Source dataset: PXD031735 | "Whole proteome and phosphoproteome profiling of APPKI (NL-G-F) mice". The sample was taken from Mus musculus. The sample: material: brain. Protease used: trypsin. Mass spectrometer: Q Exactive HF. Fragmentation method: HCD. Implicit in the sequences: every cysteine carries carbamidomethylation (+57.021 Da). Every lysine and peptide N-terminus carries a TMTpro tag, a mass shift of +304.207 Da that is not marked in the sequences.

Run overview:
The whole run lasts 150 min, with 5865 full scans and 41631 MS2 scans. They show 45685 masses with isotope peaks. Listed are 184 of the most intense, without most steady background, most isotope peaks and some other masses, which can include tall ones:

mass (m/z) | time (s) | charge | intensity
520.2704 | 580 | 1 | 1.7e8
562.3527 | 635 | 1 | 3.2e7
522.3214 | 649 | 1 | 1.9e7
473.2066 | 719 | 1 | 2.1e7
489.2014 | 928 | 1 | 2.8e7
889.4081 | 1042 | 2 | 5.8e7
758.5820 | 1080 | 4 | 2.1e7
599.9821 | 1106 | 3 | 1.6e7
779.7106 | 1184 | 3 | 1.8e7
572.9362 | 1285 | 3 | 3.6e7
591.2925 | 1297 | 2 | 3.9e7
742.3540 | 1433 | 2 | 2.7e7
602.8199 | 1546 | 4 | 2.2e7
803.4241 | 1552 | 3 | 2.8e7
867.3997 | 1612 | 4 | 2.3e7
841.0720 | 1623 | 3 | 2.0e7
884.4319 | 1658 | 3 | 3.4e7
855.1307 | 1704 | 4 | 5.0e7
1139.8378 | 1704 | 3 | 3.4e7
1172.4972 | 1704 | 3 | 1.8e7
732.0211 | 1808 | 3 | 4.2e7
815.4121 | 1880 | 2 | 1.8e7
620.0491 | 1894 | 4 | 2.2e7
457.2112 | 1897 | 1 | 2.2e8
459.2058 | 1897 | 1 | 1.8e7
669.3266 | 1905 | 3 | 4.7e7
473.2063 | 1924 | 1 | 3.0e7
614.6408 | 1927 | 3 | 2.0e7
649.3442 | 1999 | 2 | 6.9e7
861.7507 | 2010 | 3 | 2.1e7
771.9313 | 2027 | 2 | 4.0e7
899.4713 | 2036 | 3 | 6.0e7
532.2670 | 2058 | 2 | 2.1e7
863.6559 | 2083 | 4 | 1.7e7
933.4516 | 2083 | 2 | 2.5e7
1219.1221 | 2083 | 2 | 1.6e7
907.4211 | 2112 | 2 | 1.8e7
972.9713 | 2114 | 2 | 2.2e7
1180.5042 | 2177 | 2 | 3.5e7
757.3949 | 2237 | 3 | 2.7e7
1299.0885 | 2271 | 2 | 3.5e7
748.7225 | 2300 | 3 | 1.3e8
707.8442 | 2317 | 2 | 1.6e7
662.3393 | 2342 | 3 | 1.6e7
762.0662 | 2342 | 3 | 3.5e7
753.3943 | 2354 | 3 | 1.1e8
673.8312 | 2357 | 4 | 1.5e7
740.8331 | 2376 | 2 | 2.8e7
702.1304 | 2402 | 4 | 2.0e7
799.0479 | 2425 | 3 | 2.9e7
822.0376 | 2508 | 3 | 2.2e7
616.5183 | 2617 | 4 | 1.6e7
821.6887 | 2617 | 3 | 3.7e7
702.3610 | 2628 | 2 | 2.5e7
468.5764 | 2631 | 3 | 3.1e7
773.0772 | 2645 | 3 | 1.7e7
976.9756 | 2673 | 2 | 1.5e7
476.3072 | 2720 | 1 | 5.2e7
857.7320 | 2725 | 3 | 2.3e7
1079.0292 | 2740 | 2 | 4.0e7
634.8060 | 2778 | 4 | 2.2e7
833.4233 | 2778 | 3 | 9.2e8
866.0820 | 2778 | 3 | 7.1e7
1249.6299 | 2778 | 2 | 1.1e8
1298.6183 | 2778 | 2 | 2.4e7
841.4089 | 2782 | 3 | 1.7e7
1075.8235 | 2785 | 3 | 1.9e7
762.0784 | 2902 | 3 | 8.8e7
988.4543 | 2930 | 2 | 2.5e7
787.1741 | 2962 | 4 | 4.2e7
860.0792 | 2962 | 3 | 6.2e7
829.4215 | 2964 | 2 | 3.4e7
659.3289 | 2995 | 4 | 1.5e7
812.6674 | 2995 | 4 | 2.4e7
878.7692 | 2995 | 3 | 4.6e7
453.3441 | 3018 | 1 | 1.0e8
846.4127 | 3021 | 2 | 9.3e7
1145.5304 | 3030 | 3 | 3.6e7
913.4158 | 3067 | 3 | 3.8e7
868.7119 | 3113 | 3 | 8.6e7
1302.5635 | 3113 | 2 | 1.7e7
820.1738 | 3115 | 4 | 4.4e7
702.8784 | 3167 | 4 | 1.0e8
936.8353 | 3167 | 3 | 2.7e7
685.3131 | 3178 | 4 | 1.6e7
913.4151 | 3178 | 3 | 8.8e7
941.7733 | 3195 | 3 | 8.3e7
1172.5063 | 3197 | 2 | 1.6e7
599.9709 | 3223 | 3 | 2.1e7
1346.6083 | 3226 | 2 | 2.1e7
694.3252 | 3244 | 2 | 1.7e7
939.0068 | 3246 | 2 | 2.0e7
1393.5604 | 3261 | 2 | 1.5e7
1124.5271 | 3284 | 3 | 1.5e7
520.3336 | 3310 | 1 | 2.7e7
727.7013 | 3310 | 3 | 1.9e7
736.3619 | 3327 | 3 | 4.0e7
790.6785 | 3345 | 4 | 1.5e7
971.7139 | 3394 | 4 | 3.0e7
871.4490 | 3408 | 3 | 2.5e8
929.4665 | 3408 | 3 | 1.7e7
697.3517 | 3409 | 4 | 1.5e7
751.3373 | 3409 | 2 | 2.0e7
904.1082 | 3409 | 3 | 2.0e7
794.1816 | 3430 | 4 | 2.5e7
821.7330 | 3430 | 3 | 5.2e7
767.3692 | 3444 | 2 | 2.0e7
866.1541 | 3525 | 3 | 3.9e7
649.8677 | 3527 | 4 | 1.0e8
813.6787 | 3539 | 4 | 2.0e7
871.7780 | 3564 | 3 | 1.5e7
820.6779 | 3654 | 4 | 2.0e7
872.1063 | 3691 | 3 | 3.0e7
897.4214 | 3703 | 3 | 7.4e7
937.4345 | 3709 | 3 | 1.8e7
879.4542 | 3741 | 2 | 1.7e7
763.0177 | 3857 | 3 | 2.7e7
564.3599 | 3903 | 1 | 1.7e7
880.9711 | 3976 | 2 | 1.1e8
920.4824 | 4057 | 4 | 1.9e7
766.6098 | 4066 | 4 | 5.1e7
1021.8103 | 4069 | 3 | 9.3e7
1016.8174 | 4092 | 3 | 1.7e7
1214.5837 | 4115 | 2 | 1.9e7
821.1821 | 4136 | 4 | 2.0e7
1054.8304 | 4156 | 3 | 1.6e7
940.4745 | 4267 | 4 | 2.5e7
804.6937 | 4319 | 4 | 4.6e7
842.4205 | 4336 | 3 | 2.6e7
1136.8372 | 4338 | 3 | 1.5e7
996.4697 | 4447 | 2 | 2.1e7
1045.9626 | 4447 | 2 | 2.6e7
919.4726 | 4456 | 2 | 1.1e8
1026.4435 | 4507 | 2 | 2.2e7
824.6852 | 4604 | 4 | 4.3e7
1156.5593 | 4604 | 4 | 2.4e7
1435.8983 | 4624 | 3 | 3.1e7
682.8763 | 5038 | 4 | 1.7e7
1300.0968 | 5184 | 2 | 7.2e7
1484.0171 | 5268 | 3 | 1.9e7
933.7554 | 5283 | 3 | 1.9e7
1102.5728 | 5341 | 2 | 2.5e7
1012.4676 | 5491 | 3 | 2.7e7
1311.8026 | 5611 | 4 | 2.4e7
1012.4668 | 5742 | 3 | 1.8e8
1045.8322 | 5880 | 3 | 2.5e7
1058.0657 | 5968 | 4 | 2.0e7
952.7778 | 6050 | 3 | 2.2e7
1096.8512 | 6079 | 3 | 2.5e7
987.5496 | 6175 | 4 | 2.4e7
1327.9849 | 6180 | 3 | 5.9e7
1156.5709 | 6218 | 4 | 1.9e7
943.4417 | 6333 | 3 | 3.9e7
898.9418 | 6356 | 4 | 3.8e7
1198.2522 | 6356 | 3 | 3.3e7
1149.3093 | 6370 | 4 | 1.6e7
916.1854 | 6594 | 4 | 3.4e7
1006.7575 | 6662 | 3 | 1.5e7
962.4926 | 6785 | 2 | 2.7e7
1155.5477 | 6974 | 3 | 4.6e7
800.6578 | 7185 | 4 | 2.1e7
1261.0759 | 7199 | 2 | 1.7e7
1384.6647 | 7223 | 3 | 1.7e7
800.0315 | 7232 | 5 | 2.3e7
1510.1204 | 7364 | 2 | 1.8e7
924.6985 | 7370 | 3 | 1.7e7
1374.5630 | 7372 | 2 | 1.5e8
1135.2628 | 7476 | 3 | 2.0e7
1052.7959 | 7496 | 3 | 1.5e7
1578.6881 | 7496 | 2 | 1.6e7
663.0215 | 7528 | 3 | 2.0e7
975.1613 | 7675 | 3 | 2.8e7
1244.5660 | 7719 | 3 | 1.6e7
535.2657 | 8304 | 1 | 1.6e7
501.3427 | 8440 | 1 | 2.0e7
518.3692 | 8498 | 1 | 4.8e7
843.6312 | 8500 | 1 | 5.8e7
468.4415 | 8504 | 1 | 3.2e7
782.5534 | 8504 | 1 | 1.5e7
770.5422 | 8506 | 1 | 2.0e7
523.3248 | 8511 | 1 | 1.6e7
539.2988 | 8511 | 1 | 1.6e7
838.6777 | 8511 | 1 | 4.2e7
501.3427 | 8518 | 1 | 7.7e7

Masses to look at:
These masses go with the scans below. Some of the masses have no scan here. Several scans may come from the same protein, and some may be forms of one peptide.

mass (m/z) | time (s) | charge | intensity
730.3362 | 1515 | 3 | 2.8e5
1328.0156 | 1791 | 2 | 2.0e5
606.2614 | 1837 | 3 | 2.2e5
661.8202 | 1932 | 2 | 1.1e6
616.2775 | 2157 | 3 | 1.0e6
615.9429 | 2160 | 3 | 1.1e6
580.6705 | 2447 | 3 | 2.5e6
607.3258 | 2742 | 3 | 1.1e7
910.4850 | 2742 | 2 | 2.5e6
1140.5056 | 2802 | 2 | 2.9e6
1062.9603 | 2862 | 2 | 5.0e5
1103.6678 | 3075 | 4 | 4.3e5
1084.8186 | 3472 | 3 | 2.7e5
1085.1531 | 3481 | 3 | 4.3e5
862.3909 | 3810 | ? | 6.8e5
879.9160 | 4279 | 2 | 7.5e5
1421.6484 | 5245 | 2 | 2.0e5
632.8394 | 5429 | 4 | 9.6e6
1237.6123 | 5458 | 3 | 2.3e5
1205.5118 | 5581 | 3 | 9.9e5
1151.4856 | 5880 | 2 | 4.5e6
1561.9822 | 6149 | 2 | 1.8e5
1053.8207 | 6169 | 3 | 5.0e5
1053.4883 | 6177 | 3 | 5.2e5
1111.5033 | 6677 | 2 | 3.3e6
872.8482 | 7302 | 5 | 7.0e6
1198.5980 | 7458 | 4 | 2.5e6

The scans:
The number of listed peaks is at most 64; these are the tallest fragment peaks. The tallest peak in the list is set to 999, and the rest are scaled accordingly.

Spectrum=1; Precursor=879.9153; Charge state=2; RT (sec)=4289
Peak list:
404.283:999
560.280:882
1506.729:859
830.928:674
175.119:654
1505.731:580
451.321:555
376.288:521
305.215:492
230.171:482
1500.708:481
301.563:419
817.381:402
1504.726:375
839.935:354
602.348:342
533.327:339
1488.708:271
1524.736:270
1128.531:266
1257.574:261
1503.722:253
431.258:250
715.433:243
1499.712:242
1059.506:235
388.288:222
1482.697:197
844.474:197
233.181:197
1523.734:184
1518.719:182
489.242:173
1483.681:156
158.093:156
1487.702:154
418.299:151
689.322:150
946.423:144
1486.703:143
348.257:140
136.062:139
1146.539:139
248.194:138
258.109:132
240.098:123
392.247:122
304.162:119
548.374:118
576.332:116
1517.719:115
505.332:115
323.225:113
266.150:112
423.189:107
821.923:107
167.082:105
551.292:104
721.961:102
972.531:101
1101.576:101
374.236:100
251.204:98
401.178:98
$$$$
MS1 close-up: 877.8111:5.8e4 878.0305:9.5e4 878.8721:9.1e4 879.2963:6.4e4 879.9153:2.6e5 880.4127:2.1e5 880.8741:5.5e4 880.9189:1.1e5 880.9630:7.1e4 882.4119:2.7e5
Fragment annotation: y1+ +R at 175.119 | y2+ +E at 304.162 | y4+ +AN at 489.242 | y5+ +A at 560.280 | y6+ +E at 689.322 | y7+ +Q at 817.381 | y8+ +E at 946.423 | y9+ +L at 1059.506 | b1+ +V at 404.283 | b2+ +E at 533.327 | y1-NH3+ at 158.093 | y3-NH3+ at 401.178 | y10-H3PO4+ at 1128.531 | y11-H3PO4+ at 1257.574 | b3-H3PO4+ at 602.348 | b4-H3PO4+ at 715.433 | b5-H3PO4+ at 844.474 | b6-H3PO4+ at 972.531 | b7-H3PO4+ at 1101.576 | a1+ at 376.288 | a2+ at 505.332 | precursor-H3PO4++ at 830.928 | EQ-H2O internal at 240.098 | EQ internal at 258.109 | intact tag at 305.215
Top hit: VES(+79.97)LEQEAANER
Est. probability: 99%
From: Amyloid-beta precursor protein (App, P12023)

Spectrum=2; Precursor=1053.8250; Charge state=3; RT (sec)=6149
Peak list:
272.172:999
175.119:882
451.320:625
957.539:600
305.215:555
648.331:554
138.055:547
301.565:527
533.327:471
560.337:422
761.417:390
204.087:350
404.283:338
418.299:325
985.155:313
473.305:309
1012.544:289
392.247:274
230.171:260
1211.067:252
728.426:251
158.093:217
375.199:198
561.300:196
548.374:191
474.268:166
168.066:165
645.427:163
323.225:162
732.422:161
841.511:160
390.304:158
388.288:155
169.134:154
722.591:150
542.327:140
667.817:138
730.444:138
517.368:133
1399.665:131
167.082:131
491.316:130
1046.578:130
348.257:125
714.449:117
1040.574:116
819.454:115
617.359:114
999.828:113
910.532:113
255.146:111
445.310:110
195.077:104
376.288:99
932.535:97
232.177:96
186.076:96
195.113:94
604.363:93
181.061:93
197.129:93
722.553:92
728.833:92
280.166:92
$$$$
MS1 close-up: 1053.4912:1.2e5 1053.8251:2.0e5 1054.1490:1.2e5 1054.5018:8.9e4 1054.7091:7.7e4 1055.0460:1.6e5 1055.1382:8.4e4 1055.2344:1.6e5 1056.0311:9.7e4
Fragment annotation: y1+ +R at 175.119 | y2+ +P at 272.172 | b1+ +L at 418.299 | b2+ +D at 533.327 | b3+ +A at 604.363 | b4+ +Q at 732.422 | b5+ +S at 819.454 | b6+ +L at 932.535 | b7+ +N at 1046.578 | y1-NH3+ at 158.093 | y2-NH3+ at 255.146 | a1+ at 390.304 | intact tag at 305.215
Top hit: LDAQSLNLSQEDFDRYM(+15.99)SGQTS(+79.97)PR as its M+1 isotope
Est. probability: 50%
Also possible: LDAQSLNLSQEDFDRYM(+15.99)S(+79.97)GQTSPR as its M+1 isotope 10%; LDAQSLNLSQEDFDRY(+79.97)M(+15.99)SGQTSPR as its M+1 isotope 10%; LDAQSLNLS(+79.97)QEDFDRYM(+15.99)SGQTSPR as its M+1 isotope 10%
From: Rab5 GDP/GTP exchange factor (Rabgef1, Q9JM13)

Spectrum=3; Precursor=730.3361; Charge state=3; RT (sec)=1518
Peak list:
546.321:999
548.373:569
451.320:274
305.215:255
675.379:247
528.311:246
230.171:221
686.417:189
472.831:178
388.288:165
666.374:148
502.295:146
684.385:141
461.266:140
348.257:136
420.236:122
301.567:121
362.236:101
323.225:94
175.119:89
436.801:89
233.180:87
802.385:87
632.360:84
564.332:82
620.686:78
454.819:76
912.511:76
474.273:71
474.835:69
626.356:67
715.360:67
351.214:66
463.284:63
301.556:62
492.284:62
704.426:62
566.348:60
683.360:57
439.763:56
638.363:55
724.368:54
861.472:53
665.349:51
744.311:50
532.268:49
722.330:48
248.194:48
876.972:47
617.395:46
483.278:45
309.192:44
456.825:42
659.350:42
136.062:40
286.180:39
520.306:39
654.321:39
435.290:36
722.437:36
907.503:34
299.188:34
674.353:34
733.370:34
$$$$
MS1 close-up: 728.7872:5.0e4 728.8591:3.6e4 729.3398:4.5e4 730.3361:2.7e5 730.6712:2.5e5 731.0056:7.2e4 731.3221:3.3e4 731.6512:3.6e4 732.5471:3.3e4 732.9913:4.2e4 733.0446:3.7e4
Fragment annotation: y1+ +K at 451.320 | y2+ +P at 548.373 | b1+ +G at 362.236 | b2+ +T at 463.284 | y3-H3PO4+ at 617.395 | y4-H3PO4+ at 704.426 | y10-H3PO4++ at 724.368 | b3-H3PO4+ at 546.321 | b7-H3PO4++ at 532.268 | a2+ at 435.290 | PPR internal at 351.214 | PPRS(+79.97)PE internal at 744.311 | intact tag at 305.215
Top hit: GTT(+79.97)PPRS(+79.97)PESS(+79.97)PK
Est. probability: 85%
Also possible: GTTPPRS(+79.97)PES(+79.97)S(+79.97)PK 5%
From: Junctophilin-1 (Jph1, Q9ET80)

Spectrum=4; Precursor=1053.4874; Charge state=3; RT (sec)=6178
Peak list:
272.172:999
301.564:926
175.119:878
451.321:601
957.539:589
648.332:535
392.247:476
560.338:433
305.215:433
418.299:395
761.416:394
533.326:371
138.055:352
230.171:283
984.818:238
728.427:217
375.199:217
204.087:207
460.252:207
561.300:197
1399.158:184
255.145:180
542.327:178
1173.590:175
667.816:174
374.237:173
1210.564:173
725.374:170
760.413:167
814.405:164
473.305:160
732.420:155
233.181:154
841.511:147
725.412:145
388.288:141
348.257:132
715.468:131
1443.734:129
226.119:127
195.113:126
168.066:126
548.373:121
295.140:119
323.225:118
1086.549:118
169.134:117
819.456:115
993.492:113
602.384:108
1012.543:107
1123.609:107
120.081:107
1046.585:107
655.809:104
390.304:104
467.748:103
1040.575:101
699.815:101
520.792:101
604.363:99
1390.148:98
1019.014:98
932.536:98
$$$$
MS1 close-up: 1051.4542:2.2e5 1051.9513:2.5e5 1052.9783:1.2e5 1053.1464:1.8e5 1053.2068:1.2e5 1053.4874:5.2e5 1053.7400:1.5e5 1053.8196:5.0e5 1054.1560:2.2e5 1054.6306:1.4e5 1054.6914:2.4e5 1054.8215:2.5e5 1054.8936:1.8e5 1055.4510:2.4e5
Fragment annotation: y1+ +R at 175.119 | y2+ +P at 272.172 | y4+ +TS at 460.252 | b1+ +L at 418.299 | b2+ +D at 533.326 | b3+ +A at 604.363 | b4+ +Q at 732.420 | b5+ +S at 819.456 | b6+ +L at 932.536 | b7+ +N at 1046.585 | b15++ at 1019.014 | y2-NH3+ at 255.145 | a1+ at 390.304 | F immonium at 120.081 | intact tag at 305.215
Top hit: LDAQSLNLSQEDFDRYM(+15.99)S(+79.97)GQTSPR
Est. probability: 40%
Also possible: LDAQSLNLSQEDFDRY(+79.97)M(+15.99)SGQTSPR 30%; LDAQSLNLSQEDFDRYM(+15.99)SGQTS(+79.97)PR 10%; LDAQSLNLS(+79.97)QEDFDRYM(+15.99)SGQTSPR 10%
From: Rab5 GDP/GTP exchange factor (Rabgef1, Q9JM13)

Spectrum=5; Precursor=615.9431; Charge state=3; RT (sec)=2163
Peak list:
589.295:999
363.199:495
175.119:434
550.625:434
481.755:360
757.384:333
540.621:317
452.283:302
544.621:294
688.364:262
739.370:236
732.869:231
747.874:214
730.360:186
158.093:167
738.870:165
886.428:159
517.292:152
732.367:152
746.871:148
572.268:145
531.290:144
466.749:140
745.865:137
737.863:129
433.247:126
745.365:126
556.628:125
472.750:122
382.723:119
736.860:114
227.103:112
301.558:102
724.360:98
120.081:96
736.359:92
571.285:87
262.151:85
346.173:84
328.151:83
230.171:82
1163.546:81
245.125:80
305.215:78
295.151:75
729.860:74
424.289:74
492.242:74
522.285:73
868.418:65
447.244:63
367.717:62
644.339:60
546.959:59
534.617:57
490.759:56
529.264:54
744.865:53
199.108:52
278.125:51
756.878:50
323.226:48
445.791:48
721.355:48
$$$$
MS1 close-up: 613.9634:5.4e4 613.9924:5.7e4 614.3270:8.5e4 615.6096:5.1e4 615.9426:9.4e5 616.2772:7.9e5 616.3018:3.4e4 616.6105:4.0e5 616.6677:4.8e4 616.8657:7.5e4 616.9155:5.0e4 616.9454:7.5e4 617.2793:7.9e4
Fragment annotation: y1+ +R at 175.119 | y2+ +S at 262.151 | y3+ +T at 363.199 | y4+ +E at 492.242 | y5+ +P at 589.295 | y5++ at 295.151 | y6+ +V at 688.364 | b1+ +F at 452.283 | y1-NH3+ at 158.093 | y2-NH3+ at 245.125 | y3-NH3+ at 346.173 | y5-H2O+ at 571.285 | y5-NH3+ at 572.268 | y7-H3PO4+ at 757.384 | y8-H3PO4+ at 886.428 | b4-H3PO4++ at 382.723 | b5-H3PO4++ at 447.244 | a1+ at 424.289 | PE-CO internal at 199.108 | PE internal at 227.103 | PET internal at 328.151 | F immonium at 120.081 | intact tag at 305.215
Top hit: FS(+79.97)SRES(+79.97)VPETSR
Est. probability: 55%
Also possible: FSS(+79.97)RES(+79.97)VPETSR 40%
From: Solute carrier family 12 member 6 (Slc12a6, Q924N4)

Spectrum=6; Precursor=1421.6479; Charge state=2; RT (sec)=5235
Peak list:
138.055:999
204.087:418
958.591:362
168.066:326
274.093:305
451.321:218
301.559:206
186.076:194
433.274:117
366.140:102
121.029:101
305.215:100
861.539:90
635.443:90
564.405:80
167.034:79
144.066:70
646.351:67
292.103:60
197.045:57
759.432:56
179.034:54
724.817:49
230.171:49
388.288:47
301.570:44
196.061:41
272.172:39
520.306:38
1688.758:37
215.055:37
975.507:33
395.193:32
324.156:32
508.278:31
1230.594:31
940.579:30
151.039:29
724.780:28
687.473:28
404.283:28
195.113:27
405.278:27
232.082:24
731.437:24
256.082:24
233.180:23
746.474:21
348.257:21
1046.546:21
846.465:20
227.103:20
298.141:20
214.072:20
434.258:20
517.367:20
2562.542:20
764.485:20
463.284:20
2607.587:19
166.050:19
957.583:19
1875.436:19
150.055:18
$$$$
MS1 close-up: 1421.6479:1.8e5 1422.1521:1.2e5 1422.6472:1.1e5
Fragment annotation: y1+ +K at 451.321 | y2+ +L at 564.405 | y3+ +A at 635.443 | y4+ +E at 764.485 | y5+ +P at 861.539 | y6+ +P at 958.591 | b1+ +Q at 433.274 | b2+ +S at 520.306 | y4-H2O+ at 746.474 | y6-H2O+ at 940.579 | b4-H3PO4+ at 646.351 | b5-H3PO4+ at 759.432 | b6-H3PO4+ at 846.465 | b7-H3PO4+ at 975.507 | b8-H3PO4+ at 1046.546 | a1+ at 405.278 | PEA internal at 298.141 | PPE internal at 324.156 | PPEA internal at 395.193 | PPEAL internal at 508.278 | intact tag at 305.215
Top hit: QSGS(+79.97)LSEAS(+79.97)DVDEDPPEALK
Est. probability: 85%
Also possible: QSGSLS(+79.97)EAS(+79.97)DVDEDPPEALK 15%
From: Glutamate receptor interacting protein 2 (Grip2, G3XA20)

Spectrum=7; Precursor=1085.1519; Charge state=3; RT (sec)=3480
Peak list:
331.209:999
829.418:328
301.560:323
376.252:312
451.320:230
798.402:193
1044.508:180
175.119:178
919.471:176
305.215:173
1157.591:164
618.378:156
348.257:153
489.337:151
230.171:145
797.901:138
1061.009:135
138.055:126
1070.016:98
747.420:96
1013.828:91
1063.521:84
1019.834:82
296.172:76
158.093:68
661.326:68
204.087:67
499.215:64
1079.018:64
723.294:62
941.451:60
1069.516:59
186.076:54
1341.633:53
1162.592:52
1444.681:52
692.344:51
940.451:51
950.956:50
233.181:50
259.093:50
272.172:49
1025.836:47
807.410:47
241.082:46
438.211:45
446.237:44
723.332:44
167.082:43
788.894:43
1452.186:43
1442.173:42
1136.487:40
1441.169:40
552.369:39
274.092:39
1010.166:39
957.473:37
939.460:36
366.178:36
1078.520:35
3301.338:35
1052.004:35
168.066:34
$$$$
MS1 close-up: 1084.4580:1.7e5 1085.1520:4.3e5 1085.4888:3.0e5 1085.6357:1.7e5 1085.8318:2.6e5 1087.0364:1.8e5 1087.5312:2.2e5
Fragment annotation: y1+ +R at 175.119 | y3+ +GV at 331.209 | y4+ +D at 446.237 | y6+ +SQ at 661.326 | y8+ +PA at 829.418 | y9+ +Q at 957.473 | y10+ +S at 1044.508 | y11+ +I at 1157.591 | b1+ +A at 376.252 | b2+ +L at 489.337 | b3+ +E at 618.378 | b4+ +E at 747.420 | b6+ +GD at 919.471 | b8+ +GS at 1063.521 | b9+ +V at 1162.592 | y1-NH3+ at 158.093 | y9-H2O+ at 939.460 | y9-NH3+ at 940.451 | y13-H3PO4+ at 1341.633 | y15-H3PO4++ at 797.901 | a1+ at 348.257 | EE-H2O internal at 241.082 | EE internal at 259.093 | PASQD internal at 499.215 | intact tag at 305.215 | y15-H3PO4++ iso1 at 798.402 | y9-NH3+ iso1 at 941.451
Top hit: ALEEGDGSVSGSS(+79.97)PRS(+79.97)DISQPASQDGVR as its M+1 isotope
Est. probability: 75%
Also possible: ALEEGDGSVS(+79.97)GSSPRS(+79.97)DISQPASQDGVR as its M+1 isotope 10%; ALEEGDGSVSGS(+79.97)SPRS(+79.97)DISQPASQDGVR as its M+1 isotope 10%
From: Formin-binding protein 4 (Fnbp4, Q6ZQ03)

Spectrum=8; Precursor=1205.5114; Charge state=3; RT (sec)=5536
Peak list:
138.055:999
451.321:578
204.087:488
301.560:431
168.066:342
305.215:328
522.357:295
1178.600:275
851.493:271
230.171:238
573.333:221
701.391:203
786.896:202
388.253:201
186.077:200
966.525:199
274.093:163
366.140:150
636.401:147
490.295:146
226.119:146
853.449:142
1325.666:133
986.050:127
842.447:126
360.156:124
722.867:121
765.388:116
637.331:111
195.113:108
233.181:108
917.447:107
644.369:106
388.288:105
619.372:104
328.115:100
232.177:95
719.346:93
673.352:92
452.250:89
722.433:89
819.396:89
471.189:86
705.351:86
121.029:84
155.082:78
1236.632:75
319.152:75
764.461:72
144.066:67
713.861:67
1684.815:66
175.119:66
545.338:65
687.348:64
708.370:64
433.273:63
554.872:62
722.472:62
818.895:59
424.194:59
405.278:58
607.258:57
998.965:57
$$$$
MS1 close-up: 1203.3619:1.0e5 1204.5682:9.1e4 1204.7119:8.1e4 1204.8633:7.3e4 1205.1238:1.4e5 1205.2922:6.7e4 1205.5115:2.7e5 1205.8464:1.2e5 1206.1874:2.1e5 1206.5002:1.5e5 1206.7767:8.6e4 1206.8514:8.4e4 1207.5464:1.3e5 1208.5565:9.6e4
Fragment annotation: y1+ +K at 451.321 | y2+ +A at 522.357 | y3+ +N at 636.401 | y4+ +Q at 764.461 | y5+ +S at 851.493 | y6+ +D at 966.525 | y8+ +PD at 1178.600 | y9+ +F at 1325.666 | y12+ +PFD at 1684.815 | b1+ +M(+15.99) at 452.250 | b3+ +GQ at 637.331 | b4+ +A at 708.370 | b5+ +G at 765.388 | y3-NH3+ at 619.372 | b3-CH4SO+ at 573.333 | b4-CH4SO+ at 644.369 | b5-CH4SO+ at 701.391 | PDD internal at 328.115 | PFD internal at 360.156 | intact tag at 305.215
Top hit: M(+15.99)GQAGS(+79.97)TIS(+79.97)NS(+79.97)HAQPFDFPDDSQNAK
Est. probability: 30%
Also possible: M(+15.99)GQAGS(+79.97)T(+79.97)ISNS(+79.97)HAQPFDFPDDSQNAK 30%; M(+15.99)GQAGS(+79.97)T(+79.97)IS(+79.97)NSHAQPFDFPDDSQNAK 25%; M(+15.99)GQAGST(+79.97)IS(+79.97)NS(+79.97)HAQPFDFPDDSQNAK 10%
From: Gap junction alpha-1 protein (Gja1, P23242)

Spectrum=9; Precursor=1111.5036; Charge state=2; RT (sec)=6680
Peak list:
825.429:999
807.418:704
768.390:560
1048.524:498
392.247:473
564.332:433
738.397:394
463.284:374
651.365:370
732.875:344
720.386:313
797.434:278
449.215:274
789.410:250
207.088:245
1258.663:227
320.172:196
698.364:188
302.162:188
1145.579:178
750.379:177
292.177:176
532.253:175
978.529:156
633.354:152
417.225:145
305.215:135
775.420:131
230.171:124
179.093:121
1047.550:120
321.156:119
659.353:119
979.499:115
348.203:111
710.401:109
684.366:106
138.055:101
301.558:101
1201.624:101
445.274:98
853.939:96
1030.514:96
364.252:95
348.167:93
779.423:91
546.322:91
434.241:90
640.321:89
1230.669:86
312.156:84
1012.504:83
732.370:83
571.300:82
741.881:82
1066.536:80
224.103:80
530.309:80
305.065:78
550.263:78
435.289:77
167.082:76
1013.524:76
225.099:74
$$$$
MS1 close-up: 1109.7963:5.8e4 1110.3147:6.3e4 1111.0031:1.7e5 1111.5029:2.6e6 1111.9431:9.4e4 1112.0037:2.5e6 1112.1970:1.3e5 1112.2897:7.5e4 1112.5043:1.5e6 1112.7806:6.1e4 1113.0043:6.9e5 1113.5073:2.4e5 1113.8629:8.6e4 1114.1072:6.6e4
Fragment annotation: b1+ +S at 392.247 | b2+ +A at 463.284 | b3+ +T at 564.332 | b4+ +S at 651.365 | b5+ +S at 738.397 | b6+ +S at 825.429 | b8+ +PG at 979.499 | y7-H3PO4+ at 768.390 | y9-H3PO4+ at 978.529 | b2-H2O+ at 445.274 | b3-H2O+ at 546.322 | b4-H2O+ at 633.354 | b5-H2O+ at 720.386 | b6-H2O+ at 807.418 | b9-H3PO4+ at 1048.524 | b10-H3PO4+ at 1145.579 | b11-H3PO4+ at 1258.663 | b12-H3PO4++ at 698.364 | b13-H3PO4++ at 741.881 | a1+ at 364.252 | a2+ at 435.289 | a5+ at 710.401 | a6+ at 797.434 | HS-H2O internal at 207.088 | HS internal at 225.099 | PIH internal at 348.203 | intact tag at 305.215
Top hit: SATSSSPGS(+79.97)PIHSLET(+79.97)SL
Est. probability: 50%
Also possible: SATSSSPGS(+79.97)PIHSLETS(+79.97)L 45%
From: Plasma membrane calcium-transporting ATPase 2 (Atp2b2, Q9R0K7) (or a close relative)

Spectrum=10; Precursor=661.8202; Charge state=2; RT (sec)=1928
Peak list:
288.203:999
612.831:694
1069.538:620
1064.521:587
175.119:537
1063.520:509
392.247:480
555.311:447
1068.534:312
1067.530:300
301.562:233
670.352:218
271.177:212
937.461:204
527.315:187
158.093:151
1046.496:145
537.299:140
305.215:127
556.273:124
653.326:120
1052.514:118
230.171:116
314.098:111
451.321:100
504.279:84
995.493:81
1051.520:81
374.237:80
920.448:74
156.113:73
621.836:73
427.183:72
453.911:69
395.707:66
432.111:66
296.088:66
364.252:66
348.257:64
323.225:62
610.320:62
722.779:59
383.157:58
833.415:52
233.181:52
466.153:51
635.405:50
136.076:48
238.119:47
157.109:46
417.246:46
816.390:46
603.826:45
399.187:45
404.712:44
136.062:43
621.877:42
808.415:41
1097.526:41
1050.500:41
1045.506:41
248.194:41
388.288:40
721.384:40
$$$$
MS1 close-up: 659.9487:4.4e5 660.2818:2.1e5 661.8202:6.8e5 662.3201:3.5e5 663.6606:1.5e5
Fragment annotation: y1+ +R at 175.119 | y2+ +L at 288.203 | y3+ +E at 417.246 | y4+ +S at 504.279 | b1+ +S at 392.247 | b2+ +Y at 555.311 | y1-H2O+ at 157.109 | y1-NH3+ at 158.093 | y2-NH3+ at 271.177 | y6-H3PO4+ at 670.352 | y7-H3PO4+ at 833.415 | b2-H2O+ at 537.299 | b4-H3PO4+ at 721.384 | b5-H3PO4+ at 808.415 | b6-H3PO4+ at 937.461 | a1+ at 364.252 | a2+ at 527.315 | precursor-H3PO4++ at 612.831 | Y immonium at 136.076 | intact tag at 305.215
Top hit: SYPS(+79.97)SELR
Est. probability: 90%
Also possible: SYPSS(+79.97)ELR 5%
From: H(+)/Cl(-) exchange transporter 6 (Clcn6, O35454)

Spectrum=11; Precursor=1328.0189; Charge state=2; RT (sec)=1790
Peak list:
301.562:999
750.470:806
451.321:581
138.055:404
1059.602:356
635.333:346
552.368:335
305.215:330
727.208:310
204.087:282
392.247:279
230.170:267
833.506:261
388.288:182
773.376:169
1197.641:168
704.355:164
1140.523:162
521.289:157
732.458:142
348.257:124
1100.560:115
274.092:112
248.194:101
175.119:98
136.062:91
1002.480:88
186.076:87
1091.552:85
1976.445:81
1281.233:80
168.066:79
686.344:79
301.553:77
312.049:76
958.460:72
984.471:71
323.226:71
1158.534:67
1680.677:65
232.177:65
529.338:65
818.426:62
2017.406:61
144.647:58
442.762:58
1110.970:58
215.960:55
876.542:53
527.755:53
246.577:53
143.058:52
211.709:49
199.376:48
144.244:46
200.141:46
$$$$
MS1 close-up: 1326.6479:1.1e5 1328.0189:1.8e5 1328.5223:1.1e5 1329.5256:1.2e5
Fragment annotation: y1+ +K at 451.321 | y2+ +T at 552.368 | y4+ +PT at 750.470 | b1+ +S at 392.247 | b2+ +E at 521.289 | b3+ +N at 635.333 | y4-H2O+ at 732.458 | y5-CH4SO+ at 833.506 | y7-CH4SO+ at 1059.602 | b4-H3PO4+ at 704.355 | intact tag at 305.215
Top hit: SENS(+79.97)S(+79.97)TQS(+79.97)S(+79.97)PEM(+15.99)PTTK
Est. probability: 35%
Also possible: SENS(+79.97)ST(+79.97)QS(+79.97)S(+79.97)PEM(+15.99)PTTK 20%; SENS(+79.97)S(+79.97)T(+79.97)QSS(+79.97)PEM(+15.99)PTTK 20%; SENSS(+79.97)T(+79.97)QS(+79.97)S(+79.97)PEM(+15.99)PTTK 5%
From: Rap1 GTPase-activating protein 1 (Rap1gap, A2ALS5), if the peptide is right

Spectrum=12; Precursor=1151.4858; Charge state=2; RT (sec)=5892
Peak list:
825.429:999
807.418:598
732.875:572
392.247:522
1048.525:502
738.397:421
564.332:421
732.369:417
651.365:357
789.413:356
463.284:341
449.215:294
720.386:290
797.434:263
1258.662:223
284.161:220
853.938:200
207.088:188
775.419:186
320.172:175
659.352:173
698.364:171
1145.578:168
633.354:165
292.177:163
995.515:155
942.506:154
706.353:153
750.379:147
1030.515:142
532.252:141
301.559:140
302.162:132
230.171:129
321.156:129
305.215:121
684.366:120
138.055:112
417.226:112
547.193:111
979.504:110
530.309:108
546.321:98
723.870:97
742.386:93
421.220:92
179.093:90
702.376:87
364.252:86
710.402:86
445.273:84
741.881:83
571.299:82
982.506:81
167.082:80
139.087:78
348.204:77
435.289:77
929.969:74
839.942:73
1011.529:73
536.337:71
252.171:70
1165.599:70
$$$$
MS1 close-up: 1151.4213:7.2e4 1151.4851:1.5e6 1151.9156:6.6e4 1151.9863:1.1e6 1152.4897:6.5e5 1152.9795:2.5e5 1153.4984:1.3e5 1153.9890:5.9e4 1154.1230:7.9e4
Fragment annotation: b1+ +S at 392.247 | b2+ +A at 463.284 | b3+ +T at 564.332 | b4+ +S at 651.365 | b5+ +S at 738.397 | b6+ +S at 825.429 | b8+ +PG at 979.504 | b2-H2O+ at 445.273 | b3-H2O+ at 546.321 | b4-H2O+ at 633.354 | b5-H2O+ at 720.386 | b6-H2O+ at 807.418 | b9-H3PO4+ at 1048.525 | b10-H3PO4+ at 1145.578 | b11-H3PO4+ at 1258.662 | b12-H3PO4++ at 698.364 | b13-H3PO4++ at 741.881 | a1+ at 364.252 | a2+ at 435.289 | a3+ at 536.337 | a5+ at 710.402 | a6+ at 797.434 | PIH internal at 348.204 | intact tag at 305.215 | b13-H3PO4++ iso1 at 742.386
Top hit: SATSSSPGS(+79.97)PIHSLET(+79.97)S(+79.97)L
Est. probability: 70%
Also possible: SATSSSPGS(+79.97)PIHS(+79.97)LET(+79.97)SL 15%; SATSSSPGS(+79.97)PIHS(+79.97)LETS(+79.97)L 10%
From: Plasma membrane calcium-transporting ATPase 2 (Atp2b2, Q9R0K7) (or a close relative)

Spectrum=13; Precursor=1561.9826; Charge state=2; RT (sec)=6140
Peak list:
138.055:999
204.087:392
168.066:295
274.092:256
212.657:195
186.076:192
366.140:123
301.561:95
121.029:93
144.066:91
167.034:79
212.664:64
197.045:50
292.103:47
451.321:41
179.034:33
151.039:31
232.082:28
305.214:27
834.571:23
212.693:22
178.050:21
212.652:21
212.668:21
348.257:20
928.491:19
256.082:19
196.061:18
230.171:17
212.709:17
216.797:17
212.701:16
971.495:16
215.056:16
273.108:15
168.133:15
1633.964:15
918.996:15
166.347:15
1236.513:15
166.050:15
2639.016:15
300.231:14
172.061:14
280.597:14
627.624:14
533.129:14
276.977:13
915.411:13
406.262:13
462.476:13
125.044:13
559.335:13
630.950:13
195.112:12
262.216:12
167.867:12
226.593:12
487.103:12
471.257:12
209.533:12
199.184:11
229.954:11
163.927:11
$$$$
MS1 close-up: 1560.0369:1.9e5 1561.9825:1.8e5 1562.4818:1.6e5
Fragment annotation: no assignments
Top hit: no peptide assigned

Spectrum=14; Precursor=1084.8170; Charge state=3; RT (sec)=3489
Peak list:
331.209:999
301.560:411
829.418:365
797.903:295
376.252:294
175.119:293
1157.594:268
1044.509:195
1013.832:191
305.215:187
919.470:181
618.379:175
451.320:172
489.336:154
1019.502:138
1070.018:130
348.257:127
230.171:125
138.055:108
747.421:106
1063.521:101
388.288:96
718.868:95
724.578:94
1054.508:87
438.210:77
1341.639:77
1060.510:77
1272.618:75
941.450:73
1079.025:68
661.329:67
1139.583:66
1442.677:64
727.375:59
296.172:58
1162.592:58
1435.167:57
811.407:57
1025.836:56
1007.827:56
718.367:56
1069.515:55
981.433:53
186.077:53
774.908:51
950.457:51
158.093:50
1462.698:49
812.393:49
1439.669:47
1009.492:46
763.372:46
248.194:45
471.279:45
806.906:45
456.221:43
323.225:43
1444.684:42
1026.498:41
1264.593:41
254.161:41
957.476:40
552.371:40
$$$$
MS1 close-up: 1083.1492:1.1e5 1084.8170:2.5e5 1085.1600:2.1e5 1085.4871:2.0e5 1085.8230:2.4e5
Fragment annotation: y1+ +R at 175.119 | y3+ +GV at 331.209 | y6+ +SQD at 661.329 | y8+ +PA at 829.418 | y9+ +Q at 957.476 | y10+ +S at 1044.509 | y11+ +I at 1157.594 | y12+ +D at 1272.618 | b1+ +A at 376.252 | b2+ +L at 489.336 | b3+ +E at 618.379 | b4+ +E at 747.421 | b6+ +GD at 919.470 | b8+ +GS at 1063.521 | b9+ +V at 1162.592 | y1-NH3+ at 158.093 | y8-H2O+ at 811.407 | y8-NH3+ at 812.393 | y10-H2O+ at 1026.498 | y11-H2O+ at 1139.583 | y13-H3PO4+ at 1341.639 | y15-H3PO4++ at 797.903 | b13-H3PO4+ at 1462.698 | a1+ at 348.257 | PR internal at 254.161 | intact tag at 305.215
Top hit: ALEEGDGSVSGSS(+79.97)PRS(+79.97)DISQPASQDGVR
Est. probability: 75%
Also possible: ALEEGDGSVSGS(+79.97)SPRS(+79.97)DISQPASQDGVR 10%; ALEEGDGSVS(+79.97)GSSPRS(+79.97)DISQPASQDGVR 5%
From: Formin-binding protein 4 (Fnbp4, Q6ZQ03)

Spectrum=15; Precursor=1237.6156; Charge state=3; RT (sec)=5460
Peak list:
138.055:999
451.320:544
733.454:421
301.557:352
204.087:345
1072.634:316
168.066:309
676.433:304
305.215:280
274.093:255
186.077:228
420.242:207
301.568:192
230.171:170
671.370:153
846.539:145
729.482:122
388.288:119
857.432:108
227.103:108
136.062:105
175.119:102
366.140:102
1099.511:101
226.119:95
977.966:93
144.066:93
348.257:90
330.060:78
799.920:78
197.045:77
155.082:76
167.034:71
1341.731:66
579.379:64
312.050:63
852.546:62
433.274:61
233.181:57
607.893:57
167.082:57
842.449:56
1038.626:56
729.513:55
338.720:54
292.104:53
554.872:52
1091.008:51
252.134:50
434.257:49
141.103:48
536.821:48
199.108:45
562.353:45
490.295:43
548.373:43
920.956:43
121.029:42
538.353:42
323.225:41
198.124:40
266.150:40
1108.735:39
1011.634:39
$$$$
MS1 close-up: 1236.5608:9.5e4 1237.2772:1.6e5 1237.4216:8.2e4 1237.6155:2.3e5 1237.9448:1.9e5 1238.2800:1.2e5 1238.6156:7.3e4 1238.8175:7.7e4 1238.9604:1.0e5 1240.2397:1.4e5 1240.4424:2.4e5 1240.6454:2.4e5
Fragment annotation: y1+ +K at 451.320 | y2+ +Q at 579.379 | y3+ +P at 676.433 | y3++ at 338.720 | y4+ +G at 733.454 | y5+ +L at 846.539 | y7+ +PE at 1072.634 | y7++ at 536.821 | b1+ +D at 420.242 | b2+ +K at 852.546 | b3+ +W at 1038.626 | b6+ +STD at 1341.731 | b6++ at 671.370 | b8++ +QE at 799.920 | b9++ +D at 857.432 | y2-NH3+ at 562.353 | b12-H3PO4++ at 977.966 | b14-H3PO4++ at 1099.511 | intact tag at 305.215
Top hit: DKWSTDQEDGS(+79.97)DQDLAGTPELGPQK as its M+1 isotope
Est. probability: 95%
Also possible: DKWSTDQEDGSDQDLAGT(+79.97)PELGPQK as its M+1 isotope 5%
From: Protein cordon-bleu (Cobl, Q5NBX1)

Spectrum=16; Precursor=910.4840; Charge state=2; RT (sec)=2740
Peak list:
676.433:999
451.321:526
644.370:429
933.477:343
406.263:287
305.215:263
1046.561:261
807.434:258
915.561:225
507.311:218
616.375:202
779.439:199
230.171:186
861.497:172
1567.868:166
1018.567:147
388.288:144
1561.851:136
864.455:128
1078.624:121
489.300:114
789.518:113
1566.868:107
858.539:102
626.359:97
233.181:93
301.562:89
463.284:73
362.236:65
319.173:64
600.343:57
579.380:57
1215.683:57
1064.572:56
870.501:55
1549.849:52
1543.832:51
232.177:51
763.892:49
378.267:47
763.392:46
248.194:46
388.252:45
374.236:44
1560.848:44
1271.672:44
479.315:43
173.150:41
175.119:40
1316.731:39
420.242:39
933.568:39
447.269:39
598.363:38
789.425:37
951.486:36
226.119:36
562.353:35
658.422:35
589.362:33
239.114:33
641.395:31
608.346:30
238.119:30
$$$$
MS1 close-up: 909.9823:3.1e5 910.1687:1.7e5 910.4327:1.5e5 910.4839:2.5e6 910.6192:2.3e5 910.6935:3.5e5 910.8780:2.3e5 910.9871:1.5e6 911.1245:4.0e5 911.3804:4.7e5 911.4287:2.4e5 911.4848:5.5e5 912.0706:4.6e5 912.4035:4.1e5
Fragment annotation: y1+ +K at 451.321 | y2+ +Q at 579.380 | y3+ +P at 676.433 | y4+ +L at 789.518 | b1+ +T at 406.263 | b2+ +T at 507.311 | b3+ +H at 644.370 | b4+ +Y at 807.434 | b5+ +G at 864.455 | y2-NH3+ at 562.353 | y3-H2O+ at 658.422 | y5-H3PO4+ at 858.539 | y6-H3PO4+ at 915.561 | y7-H3PO4+ at 1078.624 | y8-H3PO4+ at 1215.683 | y8-H3PO4++ at 608.346 | y9-H3PO4+ at 1316.731 | b2-H2O+ at 489.300 | b3-H2O+ at 626.359 | b4-H2O+ at 789.425 | b6-H3PO4+ at 933.477 | b7-H3PO4+ at 1046.561 | b9-H3PO4+ at 1271.672 | a1+ at 378.267 | a2+ at 479.315 | a3+ at 616.375 | a4+ at 779.439 | precursor-H3PO4++ at 861.497 | PQ internal at 226.119 | TH internal at 239.114 | intact tag at 305.215
Top hit: TTHYGS(+79.97)LPQK
Est. probability: 99%
From: Myelin basic protein (Mbp, P04370)

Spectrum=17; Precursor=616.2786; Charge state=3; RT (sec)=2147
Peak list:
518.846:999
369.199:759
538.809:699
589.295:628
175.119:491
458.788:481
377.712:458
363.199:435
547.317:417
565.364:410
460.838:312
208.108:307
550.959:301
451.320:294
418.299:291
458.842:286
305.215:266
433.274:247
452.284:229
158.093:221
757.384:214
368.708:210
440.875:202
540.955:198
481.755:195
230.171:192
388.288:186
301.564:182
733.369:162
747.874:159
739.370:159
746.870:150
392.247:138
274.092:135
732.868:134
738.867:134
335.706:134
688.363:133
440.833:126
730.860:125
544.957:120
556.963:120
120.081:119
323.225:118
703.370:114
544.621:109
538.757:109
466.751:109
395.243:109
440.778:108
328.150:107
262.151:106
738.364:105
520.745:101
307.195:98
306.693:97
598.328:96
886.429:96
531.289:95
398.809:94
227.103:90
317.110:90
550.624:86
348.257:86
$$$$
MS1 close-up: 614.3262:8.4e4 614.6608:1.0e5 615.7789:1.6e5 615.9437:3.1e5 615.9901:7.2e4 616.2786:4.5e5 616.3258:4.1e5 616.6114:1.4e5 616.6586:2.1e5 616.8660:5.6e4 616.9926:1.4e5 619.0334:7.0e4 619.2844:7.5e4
Fragment annotation: y1+ +R at 175.119 | y2+ +S at 262.151 | y3+ +T at 363.199 | y5+ +PE at 589.295 | y6+ +V at 688.363 | b1+ +F at 452.284 | y1-NH3+ at 158.093 | y7-H3PO4+ at 757.384 | y8-H3PO4+ at 886.429 | F immonium at 120.081 | intact tag at 305.215
Top hit: FS(+79.97)SRES(+79.97)VPETSR as its M+1 isotope
Est. probability: 40%
Also possible: FSS(+79.97)RES(+79.97)VPETSR as its M+1 isotope 30%
From: Solute carrier family 12 member 6 (Slc12a6, Q924N4), if the peptide is right

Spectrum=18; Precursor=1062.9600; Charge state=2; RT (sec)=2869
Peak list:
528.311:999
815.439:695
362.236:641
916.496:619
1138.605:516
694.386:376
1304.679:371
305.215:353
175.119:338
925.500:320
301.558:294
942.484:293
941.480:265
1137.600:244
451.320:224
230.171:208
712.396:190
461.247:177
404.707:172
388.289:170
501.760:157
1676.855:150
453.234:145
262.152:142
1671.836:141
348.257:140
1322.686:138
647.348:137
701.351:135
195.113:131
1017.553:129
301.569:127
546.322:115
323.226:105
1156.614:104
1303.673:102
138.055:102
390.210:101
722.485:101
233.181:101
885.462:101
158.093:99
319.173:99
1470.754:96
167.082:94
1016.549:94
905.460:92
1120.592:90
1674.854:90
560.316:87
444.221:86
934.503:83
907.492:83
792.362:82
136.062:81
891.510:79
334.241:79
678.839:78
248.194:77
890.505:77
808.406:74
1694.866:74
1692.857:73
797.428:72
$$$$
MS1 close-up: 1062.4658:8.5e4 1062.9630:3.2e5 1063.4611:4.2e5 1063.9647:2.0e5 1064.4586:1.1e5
Fragment annotation: y1+ +R at 175.119 | y2+ +S at 262.152 | y3+ +Q at 390.210 | y4+ +A at 461.247 | y5+ +V at 560.316 | y6+ +S at 647.348 | y8+ +PA at 815.439 | b1+ +G at 362.236 | y1-NH3+ at 158.093 | y4-NH3+ at 444.221 | y8-H2O+ at 797.428 | y10-H3PO4+ at 941.480 | y12-H3PO4+ at 1137.600 | b3-H3PO4+ at 528.311 | b5-H3PO4+ at 792.362 | a1+ at 334.241 | intact tag at 305.215 | y10-H3PO4+ iso1 at 942.484
Top hit: GPS(+79.97)PS(+79.97)PVGS(+79.97)PASVAQSR
Est. probability: 85%
From: AT-rich interactive domain-containing protein 1A (Arid1a, A2BH40)

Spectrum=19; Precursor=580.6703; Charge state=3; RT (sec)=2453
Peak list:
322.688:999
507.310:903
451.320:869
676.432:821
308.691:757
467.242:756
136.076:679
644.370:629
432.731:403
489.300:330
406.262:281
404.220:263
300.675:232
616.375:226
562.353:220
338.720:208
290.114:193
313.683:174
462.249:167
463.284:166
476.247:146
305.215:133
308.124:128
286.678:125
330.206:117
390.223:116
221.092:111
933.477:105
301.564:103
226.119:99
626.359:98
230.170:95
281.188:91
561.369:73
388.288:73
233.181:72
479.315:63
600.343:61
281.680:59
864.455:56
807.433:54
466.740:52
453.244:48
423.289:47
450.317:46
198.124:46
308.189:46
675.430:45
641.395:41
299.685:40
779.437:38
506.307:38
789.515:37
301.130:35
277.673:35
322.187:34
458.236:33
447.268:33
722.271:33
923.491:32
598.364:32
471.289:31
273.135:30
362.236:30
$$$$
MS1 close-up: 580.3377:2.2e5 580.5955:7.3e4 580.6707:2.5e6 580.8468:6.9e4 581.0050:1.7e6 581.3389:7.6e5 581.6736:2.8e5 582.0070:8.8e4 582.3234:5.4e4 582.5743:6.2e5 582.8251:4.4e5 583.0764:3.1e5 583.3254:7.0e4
Against scan 16, this peptide measures about 79.96 Da lighter. Recurring here: scan 16's b1+, b2+, b3+, b4+, b5+, y1+, y3+ and y4+.
Fragment annotation: y1+ +K at 451.320 | y3+ +PQ at 676.432 | y3++ at 338.720 | y4+ +L at 789.515 | b1+ +T at 406.262 | b2+ +T at 507.310 | b3+ +H at 644.370 | b3++ at 322.688 | b4+ +Y at 807.433 | b4++ at 404.220 | b5+ +G at 864.455 | b5++ at 432.731 | b6++ +S at 476.247 | y2-H2O+ at 561.369 | y2-NH3+ at 562.353 | y2-NH3++ at 281.680 | y3-NH3++ at 330.206 | b2-H2O+ at 489.300 | b3-H2O+ at 626.359 | b3-H2O++ at 313.683 | b6-H2O+ at 933.477 | b6-H2O++ at 467.242 | a2+ at 479.315 | a3+ at 616.375 | a4+ at 779.437 | PQ-CO internal at 198.124 | YG internal at 221.092 | PQ internal at 226.119 | HY-CO internal at 273.135 | YGS-H2O internal at 290.114 | HY internal at 301.130 | YGS internal at 308.124 | Y immonium at 136.076 | intact tag at 305.215
Top hit: TTHYGSLPQK
Est. probability: 99%
From: Myelin basic protein (Mbp, P04370)

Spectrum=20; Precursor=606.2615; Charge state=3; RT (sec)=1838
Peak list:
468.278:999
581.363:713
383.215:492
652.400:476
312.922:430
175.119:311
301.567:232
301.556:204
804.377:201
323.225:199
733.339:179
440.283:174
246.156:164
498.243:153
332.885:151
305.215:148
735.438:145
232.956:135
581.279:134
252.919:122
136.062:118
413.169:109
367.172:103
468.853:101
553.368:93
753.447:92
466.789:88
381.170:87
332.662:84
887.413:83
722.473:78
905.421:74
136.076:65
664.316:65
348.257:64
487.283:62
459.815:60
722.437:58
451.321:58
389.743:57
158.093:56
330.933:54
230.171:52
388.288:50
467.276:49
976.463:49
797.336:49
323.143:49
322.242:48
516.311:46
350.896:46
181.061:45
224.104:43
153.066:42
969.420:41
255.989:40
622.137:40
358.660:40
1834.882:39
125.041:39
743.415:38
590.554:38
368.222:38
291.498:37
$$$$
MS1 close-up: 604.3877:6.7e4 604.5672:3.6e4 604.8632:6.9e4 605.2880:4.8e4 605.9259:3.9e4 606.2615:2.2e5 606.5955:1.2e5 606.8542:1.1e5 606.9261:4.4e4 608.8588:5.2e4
Fragment annotation: y1+ +R at 175.119 | y2+ +A at 246.156 | y3+ +H at 383.215 | y4+ +D at 498.243 | y5++ +M(+15.99) at 323.143 | b1+ +Y at 468.278 | b2+ +L at 581.363 | b3+ +A at 652.400 | b4+ +T at 753.447 | y1-NH3+ at 158.093 | y5-CH4SO+ at 581.279 | b4-H2O+ at 735.438 | a1+ at 440.283 | a2+ at 553.368 | Y immonium at 136.076 | intact tag at 305.215
Top hit: YLATAS(+79.97)T(+79.97)M(+15.99)DHAR
Est. probability: 80%
Also possible: YLAT(+79.97)AS(+79.97)TM(+15.99)DHAR 15%; YLAT(+79.97)AST(+79.97)M(+15.99)DHAR 5%
From: Myelin basic protein (Mbp, P04370)

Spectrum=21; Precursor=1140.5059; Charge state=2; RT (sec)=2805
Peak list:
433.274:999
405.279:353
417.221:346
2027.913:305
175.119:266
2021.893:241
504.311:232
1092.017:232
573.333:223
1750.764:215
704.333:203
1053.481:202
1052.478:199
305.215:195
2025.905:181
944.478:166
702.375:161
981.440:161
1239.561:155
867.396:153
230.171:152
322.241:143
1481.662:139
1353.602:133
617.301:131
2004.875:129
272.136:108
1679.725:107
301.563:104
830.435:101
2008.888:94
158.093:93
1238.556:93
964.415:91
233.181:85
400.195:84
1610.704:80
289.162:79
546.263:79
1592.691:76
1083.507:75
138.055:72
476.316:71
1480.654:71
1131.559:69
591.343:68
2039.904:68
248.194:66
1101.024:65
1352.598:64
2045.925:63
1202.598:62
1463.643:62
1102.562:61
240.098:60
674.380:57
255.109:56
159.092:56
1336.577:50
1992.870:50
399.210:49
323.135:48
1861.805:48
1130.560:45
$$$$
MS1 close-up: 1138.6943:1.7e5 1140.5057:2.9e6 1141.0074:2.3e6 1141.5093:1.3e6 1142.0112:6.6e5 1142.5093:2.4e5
Fragment annotation: y1+ +R at 175.119 | y2+ +N at 289.162 | y3+ +Q at 417.221 | y4+ +E at 546.263 | y5+ +A at 617.301 | y6+ +S at 704.333 | y7+ +Y at 867.396 | y8+ +N at 981.440 | y9+ +A at 1052.478 | y10+ +W at 1238.556 | y11+ +N at 1352.598 | y12+ +Q at 1480.654 | b1+ +Q at 433.274 | b2+ +A at 504.311 | y1-NH3+ at 158.093 | y2-NH3+ at 272.136 | y3-H2O+ at 399.210 | y3-NH3+ at 400.195 | y8-NH3+ at 964.415 | y12-NH3+ at 1463.643 | b3-H3PO4+ at 573.333 | b4-H3PO4+ at 702.375 | b5-H3PO4+ at 830.435 | b6-H3PO4+ at 944.478 | b7-H3PO4+ at 1130.560 | a1+ at 405.279 | a2+ at 476.316 | W immonium at 159.092 | intact tag at 305.215 | y9+ iso1 at 1053.481
Top hit: QAS(+79.97)EQNWANYSAEQNR
Est. probability: 99%
From: Gap junction alpha-1 protein (Gja1, P23242)

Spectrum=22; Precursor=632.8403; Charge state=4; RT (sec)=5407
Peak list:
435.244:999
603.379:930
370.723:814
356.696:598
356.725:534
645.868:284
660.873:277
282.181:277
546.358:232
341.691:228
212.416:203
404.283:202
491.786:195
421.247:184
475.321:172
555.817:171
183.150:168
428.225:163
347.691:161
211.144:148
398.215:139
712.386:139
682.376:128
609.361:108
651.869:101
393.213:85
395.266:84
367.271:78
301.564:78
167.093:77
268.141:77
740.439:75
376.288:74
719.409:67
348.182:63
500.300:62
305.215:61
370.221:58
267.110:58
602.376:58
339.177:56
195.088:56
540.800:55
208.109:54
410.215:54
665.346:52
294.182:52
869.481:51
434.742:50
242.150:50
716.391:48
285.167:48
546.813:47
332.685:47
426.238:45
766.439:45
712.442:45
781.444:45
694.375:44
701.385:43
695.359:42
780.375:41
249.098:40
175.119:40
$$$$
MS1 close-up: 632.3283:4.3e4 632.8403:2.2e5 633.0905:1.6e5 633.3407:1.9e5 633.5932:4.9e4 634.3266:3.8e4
Fragment annotation: y1+ +R at 175.119 | b1+ +V at 404.283 | b2+ +A at 475.321 | b3+ +A at 546.358 | b4+ +G at 603.379 | b5+ +H at 740.439 | b5++ at 370.723 | b6+ +E at 869.481 | b6++ at 435.244 | b7++ +L at 491.786 | b8++ +Q at 555.817 | y4-H3PO4+ at 428.225 | y6-H3PO4+ at 712.386 | y6-H3PO4++ at 356.696 | y14-H3PO4++ at 781.444 | b6-H2O++ at 426.238 | b8-H2O++ at 546.813 | a1+ at 376.288 | a5+ at 712.442 | GH-CO internal at 167.093 | PL-CO internal at 183.150 | GH internal at 195.088 | PL internal at 211.144 | LQ internal at 242.150 | HE-H2O internal at 249.098 | HE internal at 267.110 | PLA internal at 282.181 | QR internal at 285.167 | PLAI internal at 395.266 | PLAIVD internal at 609.361 | intact tag at 305.215
Top hit: VAAGHELQPLAIVDQRPS(+79.97)SR
Est. probability: 50%
Also possible: VAAGHELQPLAIVDQRPSS(+79.97)R 45%
From: Gap junction alpha-1 protein (Gja1, P23242)

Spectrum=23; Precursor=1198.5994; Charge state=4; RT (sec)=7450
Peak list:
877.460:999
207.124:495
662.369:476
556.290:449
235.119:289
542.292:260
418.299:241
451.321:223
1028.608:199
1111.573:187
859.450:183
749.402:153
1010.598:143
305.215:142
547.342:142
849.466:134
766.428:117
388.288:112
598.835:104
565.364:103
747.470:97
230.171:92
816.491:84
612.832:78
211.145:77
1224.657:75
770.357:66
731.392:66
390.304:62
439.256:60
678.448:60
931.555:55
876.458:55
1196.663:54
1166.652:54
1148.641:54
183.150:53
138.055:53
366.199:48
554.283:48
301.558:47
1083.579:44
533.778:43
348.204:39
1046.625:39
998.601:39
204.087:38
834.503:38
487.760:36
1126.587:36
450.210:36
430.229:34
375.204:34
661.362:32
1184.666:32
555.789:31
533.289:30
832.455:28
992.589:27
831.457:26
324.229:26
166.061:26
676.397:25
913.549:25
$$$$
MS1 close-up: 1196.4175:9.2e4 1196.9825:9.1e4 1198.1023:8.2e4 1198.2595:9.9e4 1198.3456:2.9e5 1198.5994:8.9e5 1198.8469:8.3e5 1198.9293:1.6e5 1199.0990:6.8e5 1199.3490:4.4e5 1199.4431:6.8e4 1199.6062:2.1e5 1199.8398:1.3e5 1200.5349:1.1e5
Fragment annotation: y1+ +K at 451.321 | y2+ +N at 565.364 | y3+ +L at 678.448 | y7+ at 1126.587 | b1+ +I at 418.299 | b2+ +E at 547.342 | b3+ +D at 662.369 | b4+ +S at 749.402 | b5+ +Q at 877.460 | b7+ +PH at 1111.573 | b7++ at 556.290 | b8+ +I at 1224.657 | b8++ at 612.832 | b9++ +P at 661.362 | y4-H3PO4+ at 747.470 | y5-H3PO4+ at 834.503 | y6-H3PO4+ at 931.555 | y7-H3PO4+ at 1028.608 | b4-H2O+ at 731.392 | b5-H2O+ at 859.450 | a1+ at 390.304 | a5+ at 849.466 | a7+ at 1083.579 | a8+ at 1196.663 | IP-CO internal at 183.150 | PH-CO internal at 207.124 | IP internal at 211.145 | PH internal at 235.119 | IPL internal at 324.229 | PHI internal at 348.204 | PLID internal at 439.256 | SQPH internal at 450.210 | PLIDD internal at 554.283 | intact tag at 305.215
Top hit: IEDSQPHIPLIDDTDLEEDAALKQNSS(+79.97)PPSS(+79.97)LNK as its M+2 isotope
Est. probability: 50%
Also possible: IEDSQPHIPLIDDT(+79.97)DLEEDAALKQNSSPPSS(+79.97)LNK as its M+2 isotope 10%; IEDSQPHIPLIDDTDLEEDAALKQNS(+79.97)SPPSS(+79.97)LNK as its M+2 isotope 10%; IEDSQPHIPLIDDTDLEEDAALKQNSS(+79.97)PPS(+79.97)SLNK as its M+2 isotope 10%
From: Plasma membrane calcium-transporting ATPase 2 (Atp2b2, Q9R0K7)

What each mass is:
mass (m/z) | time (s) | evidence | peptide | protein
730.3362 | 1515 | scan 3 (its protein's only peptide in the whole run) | GTT(+79.97)PPRS(+79.97)PESS(+79.97)PK (site uncertain) | Jph1 (rests on one peptide)
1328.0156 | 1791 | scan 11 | SENS(+79.97)S(+79.97)TQS(+79.97)S(+79.97)PEM(+15.99)PTTK (only a guess) | Rap1gap, if the peptide is right
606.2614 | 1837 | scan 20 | YLATAS(+79.97)T(+79.97)M(+15.99)DHAR (site uncertain) | Mbp
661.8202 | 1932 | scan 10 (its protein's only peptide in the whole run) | SYPS(+79.97)SELR (site uncertain) | Clcn6 (rests on one peptide)
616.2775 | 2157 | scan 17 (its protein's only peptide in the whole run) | FS(+79.97)SRES(+79.97)VPETSR as its M+1 isotope (only a guess) | Slc12a6, if the peptide is right (rests on one peptide)
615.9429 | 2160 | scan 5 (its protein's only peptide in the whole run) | FS(+79.97)SRES(+79.97)VPETSR (site uncertain) | Slc12a6 (rests on one peptide)
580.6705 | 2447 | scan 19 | TTHYGSLPQK | Mbp
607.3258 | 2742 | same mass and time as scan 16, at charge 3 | TTHYGS(+79.97)LPQK | Mbp
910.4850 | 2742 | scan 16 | TTHYGS(+79.97)LPQK | Mbp
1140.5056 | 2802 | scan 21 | QAS(+79.97)EQNWANYSAEQNR | Gja1
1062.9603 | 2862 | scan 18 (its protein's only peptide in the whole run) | GPS(+79.97)PS(+79.97)PVGS(+79.97)PASVAQSR | Arid1a (rests on one peptide)
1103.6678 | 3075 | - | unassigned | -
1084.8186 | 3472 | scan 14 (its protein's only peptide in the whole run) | ALEEGDGSVSGSS(+79.97)PRS(+79.97)DISQPASQDGVR (site uncertain) | Fnbp4 (rests on one peptide)
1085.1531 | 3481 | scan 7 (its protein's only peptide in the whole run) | ALEEGDGSVSGSS(+79.97)PRS(+79.97)DISQPASQDGVR as its M+1 isotope (site uncertain) | Fnbp4 (rests on one peptide)
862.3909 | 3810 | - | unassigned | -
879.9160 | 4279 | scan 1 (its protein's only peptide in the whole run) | VES(+79.97)LEQEAANER | App (rests on one peptide)
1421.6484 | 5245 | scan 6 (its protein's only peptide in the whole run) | QSGS(+79.97)LSEAS(+79.97)DVDEDPPEALK (site uncertain) | Grip2 (rests on one peptide)
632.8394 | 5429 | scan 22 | VAAGHELQPLAIVDQRPS(+79.97)SR (site uncertain) | Gja1
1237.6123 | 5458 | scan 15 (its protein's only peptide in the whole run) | DKWSTDQEDGS(+79.97)DQDLAGTPELGPQK as its M+1 isotope (site uncertain) | Cobl (rests on one peptide)
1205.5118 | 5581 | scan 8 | M(+15.99)GQAGS(+79.97)TIS(+79.97)NS(+79.97)HAQPFDFPDDSQNAK (site uncertain) | Gja1
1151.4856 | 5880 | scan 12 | SATSSSPGS(+79.97)PIHSLET(+79.97)S(+79.97)L (site uncertain) | Atp2b2 (or a close relative)
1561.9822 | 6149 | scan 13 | unassigned | -
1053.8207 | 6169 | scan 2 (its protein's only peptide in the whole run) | LDAQSLNLSQEDFDRYM(+15.99)SGQTS(+79.97)PR as its M+1 isotope (site uncertain) | Rabgef1 (rests on one peptide)
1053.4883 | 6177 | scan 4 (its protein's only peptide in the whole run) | LDAQSLNLSQEDFDRYM(+15.99)S(+79.97)GQTSPR (site uncertain) | Rabgef1 (rests on one peptide)
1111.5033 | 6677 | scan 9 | SATSSSPGS(+79.97)PIHSLET(+79.97)SL (site uncertain) | Atp2b2 (or a close relative)
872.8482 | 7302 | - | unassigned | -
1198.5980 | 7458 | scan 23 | IEDSQPHIPLIDDTDLEEDAALKQNSS(+79.97)PPSS(+79.97)LNK as its M+2 isotope (site uncertain) | Atp2b2

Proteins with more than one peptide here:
- Scans 8, 21 and 22: 3 peptides of Gap junction alpha-1 protein (Gja1, P23242). These scans cover residues 304-345 and 347-366 of its 382 residues.
- Scans 9, 12 and 23: 2 peptides of Plasma membrane calcium-transporting ATPase 2 (Atp2b2, Q9R0K7). These scans cover residues 1130-1163 and 1181-1198 of its 1198 residues. 1 of the peptides could also come from a close relative.
- Scans 16, 19 and 20: 2 peptides of Myelin basic protein (Mbp, P04370). These scans cover residues 146-157 and 196-205 of its 250 residues.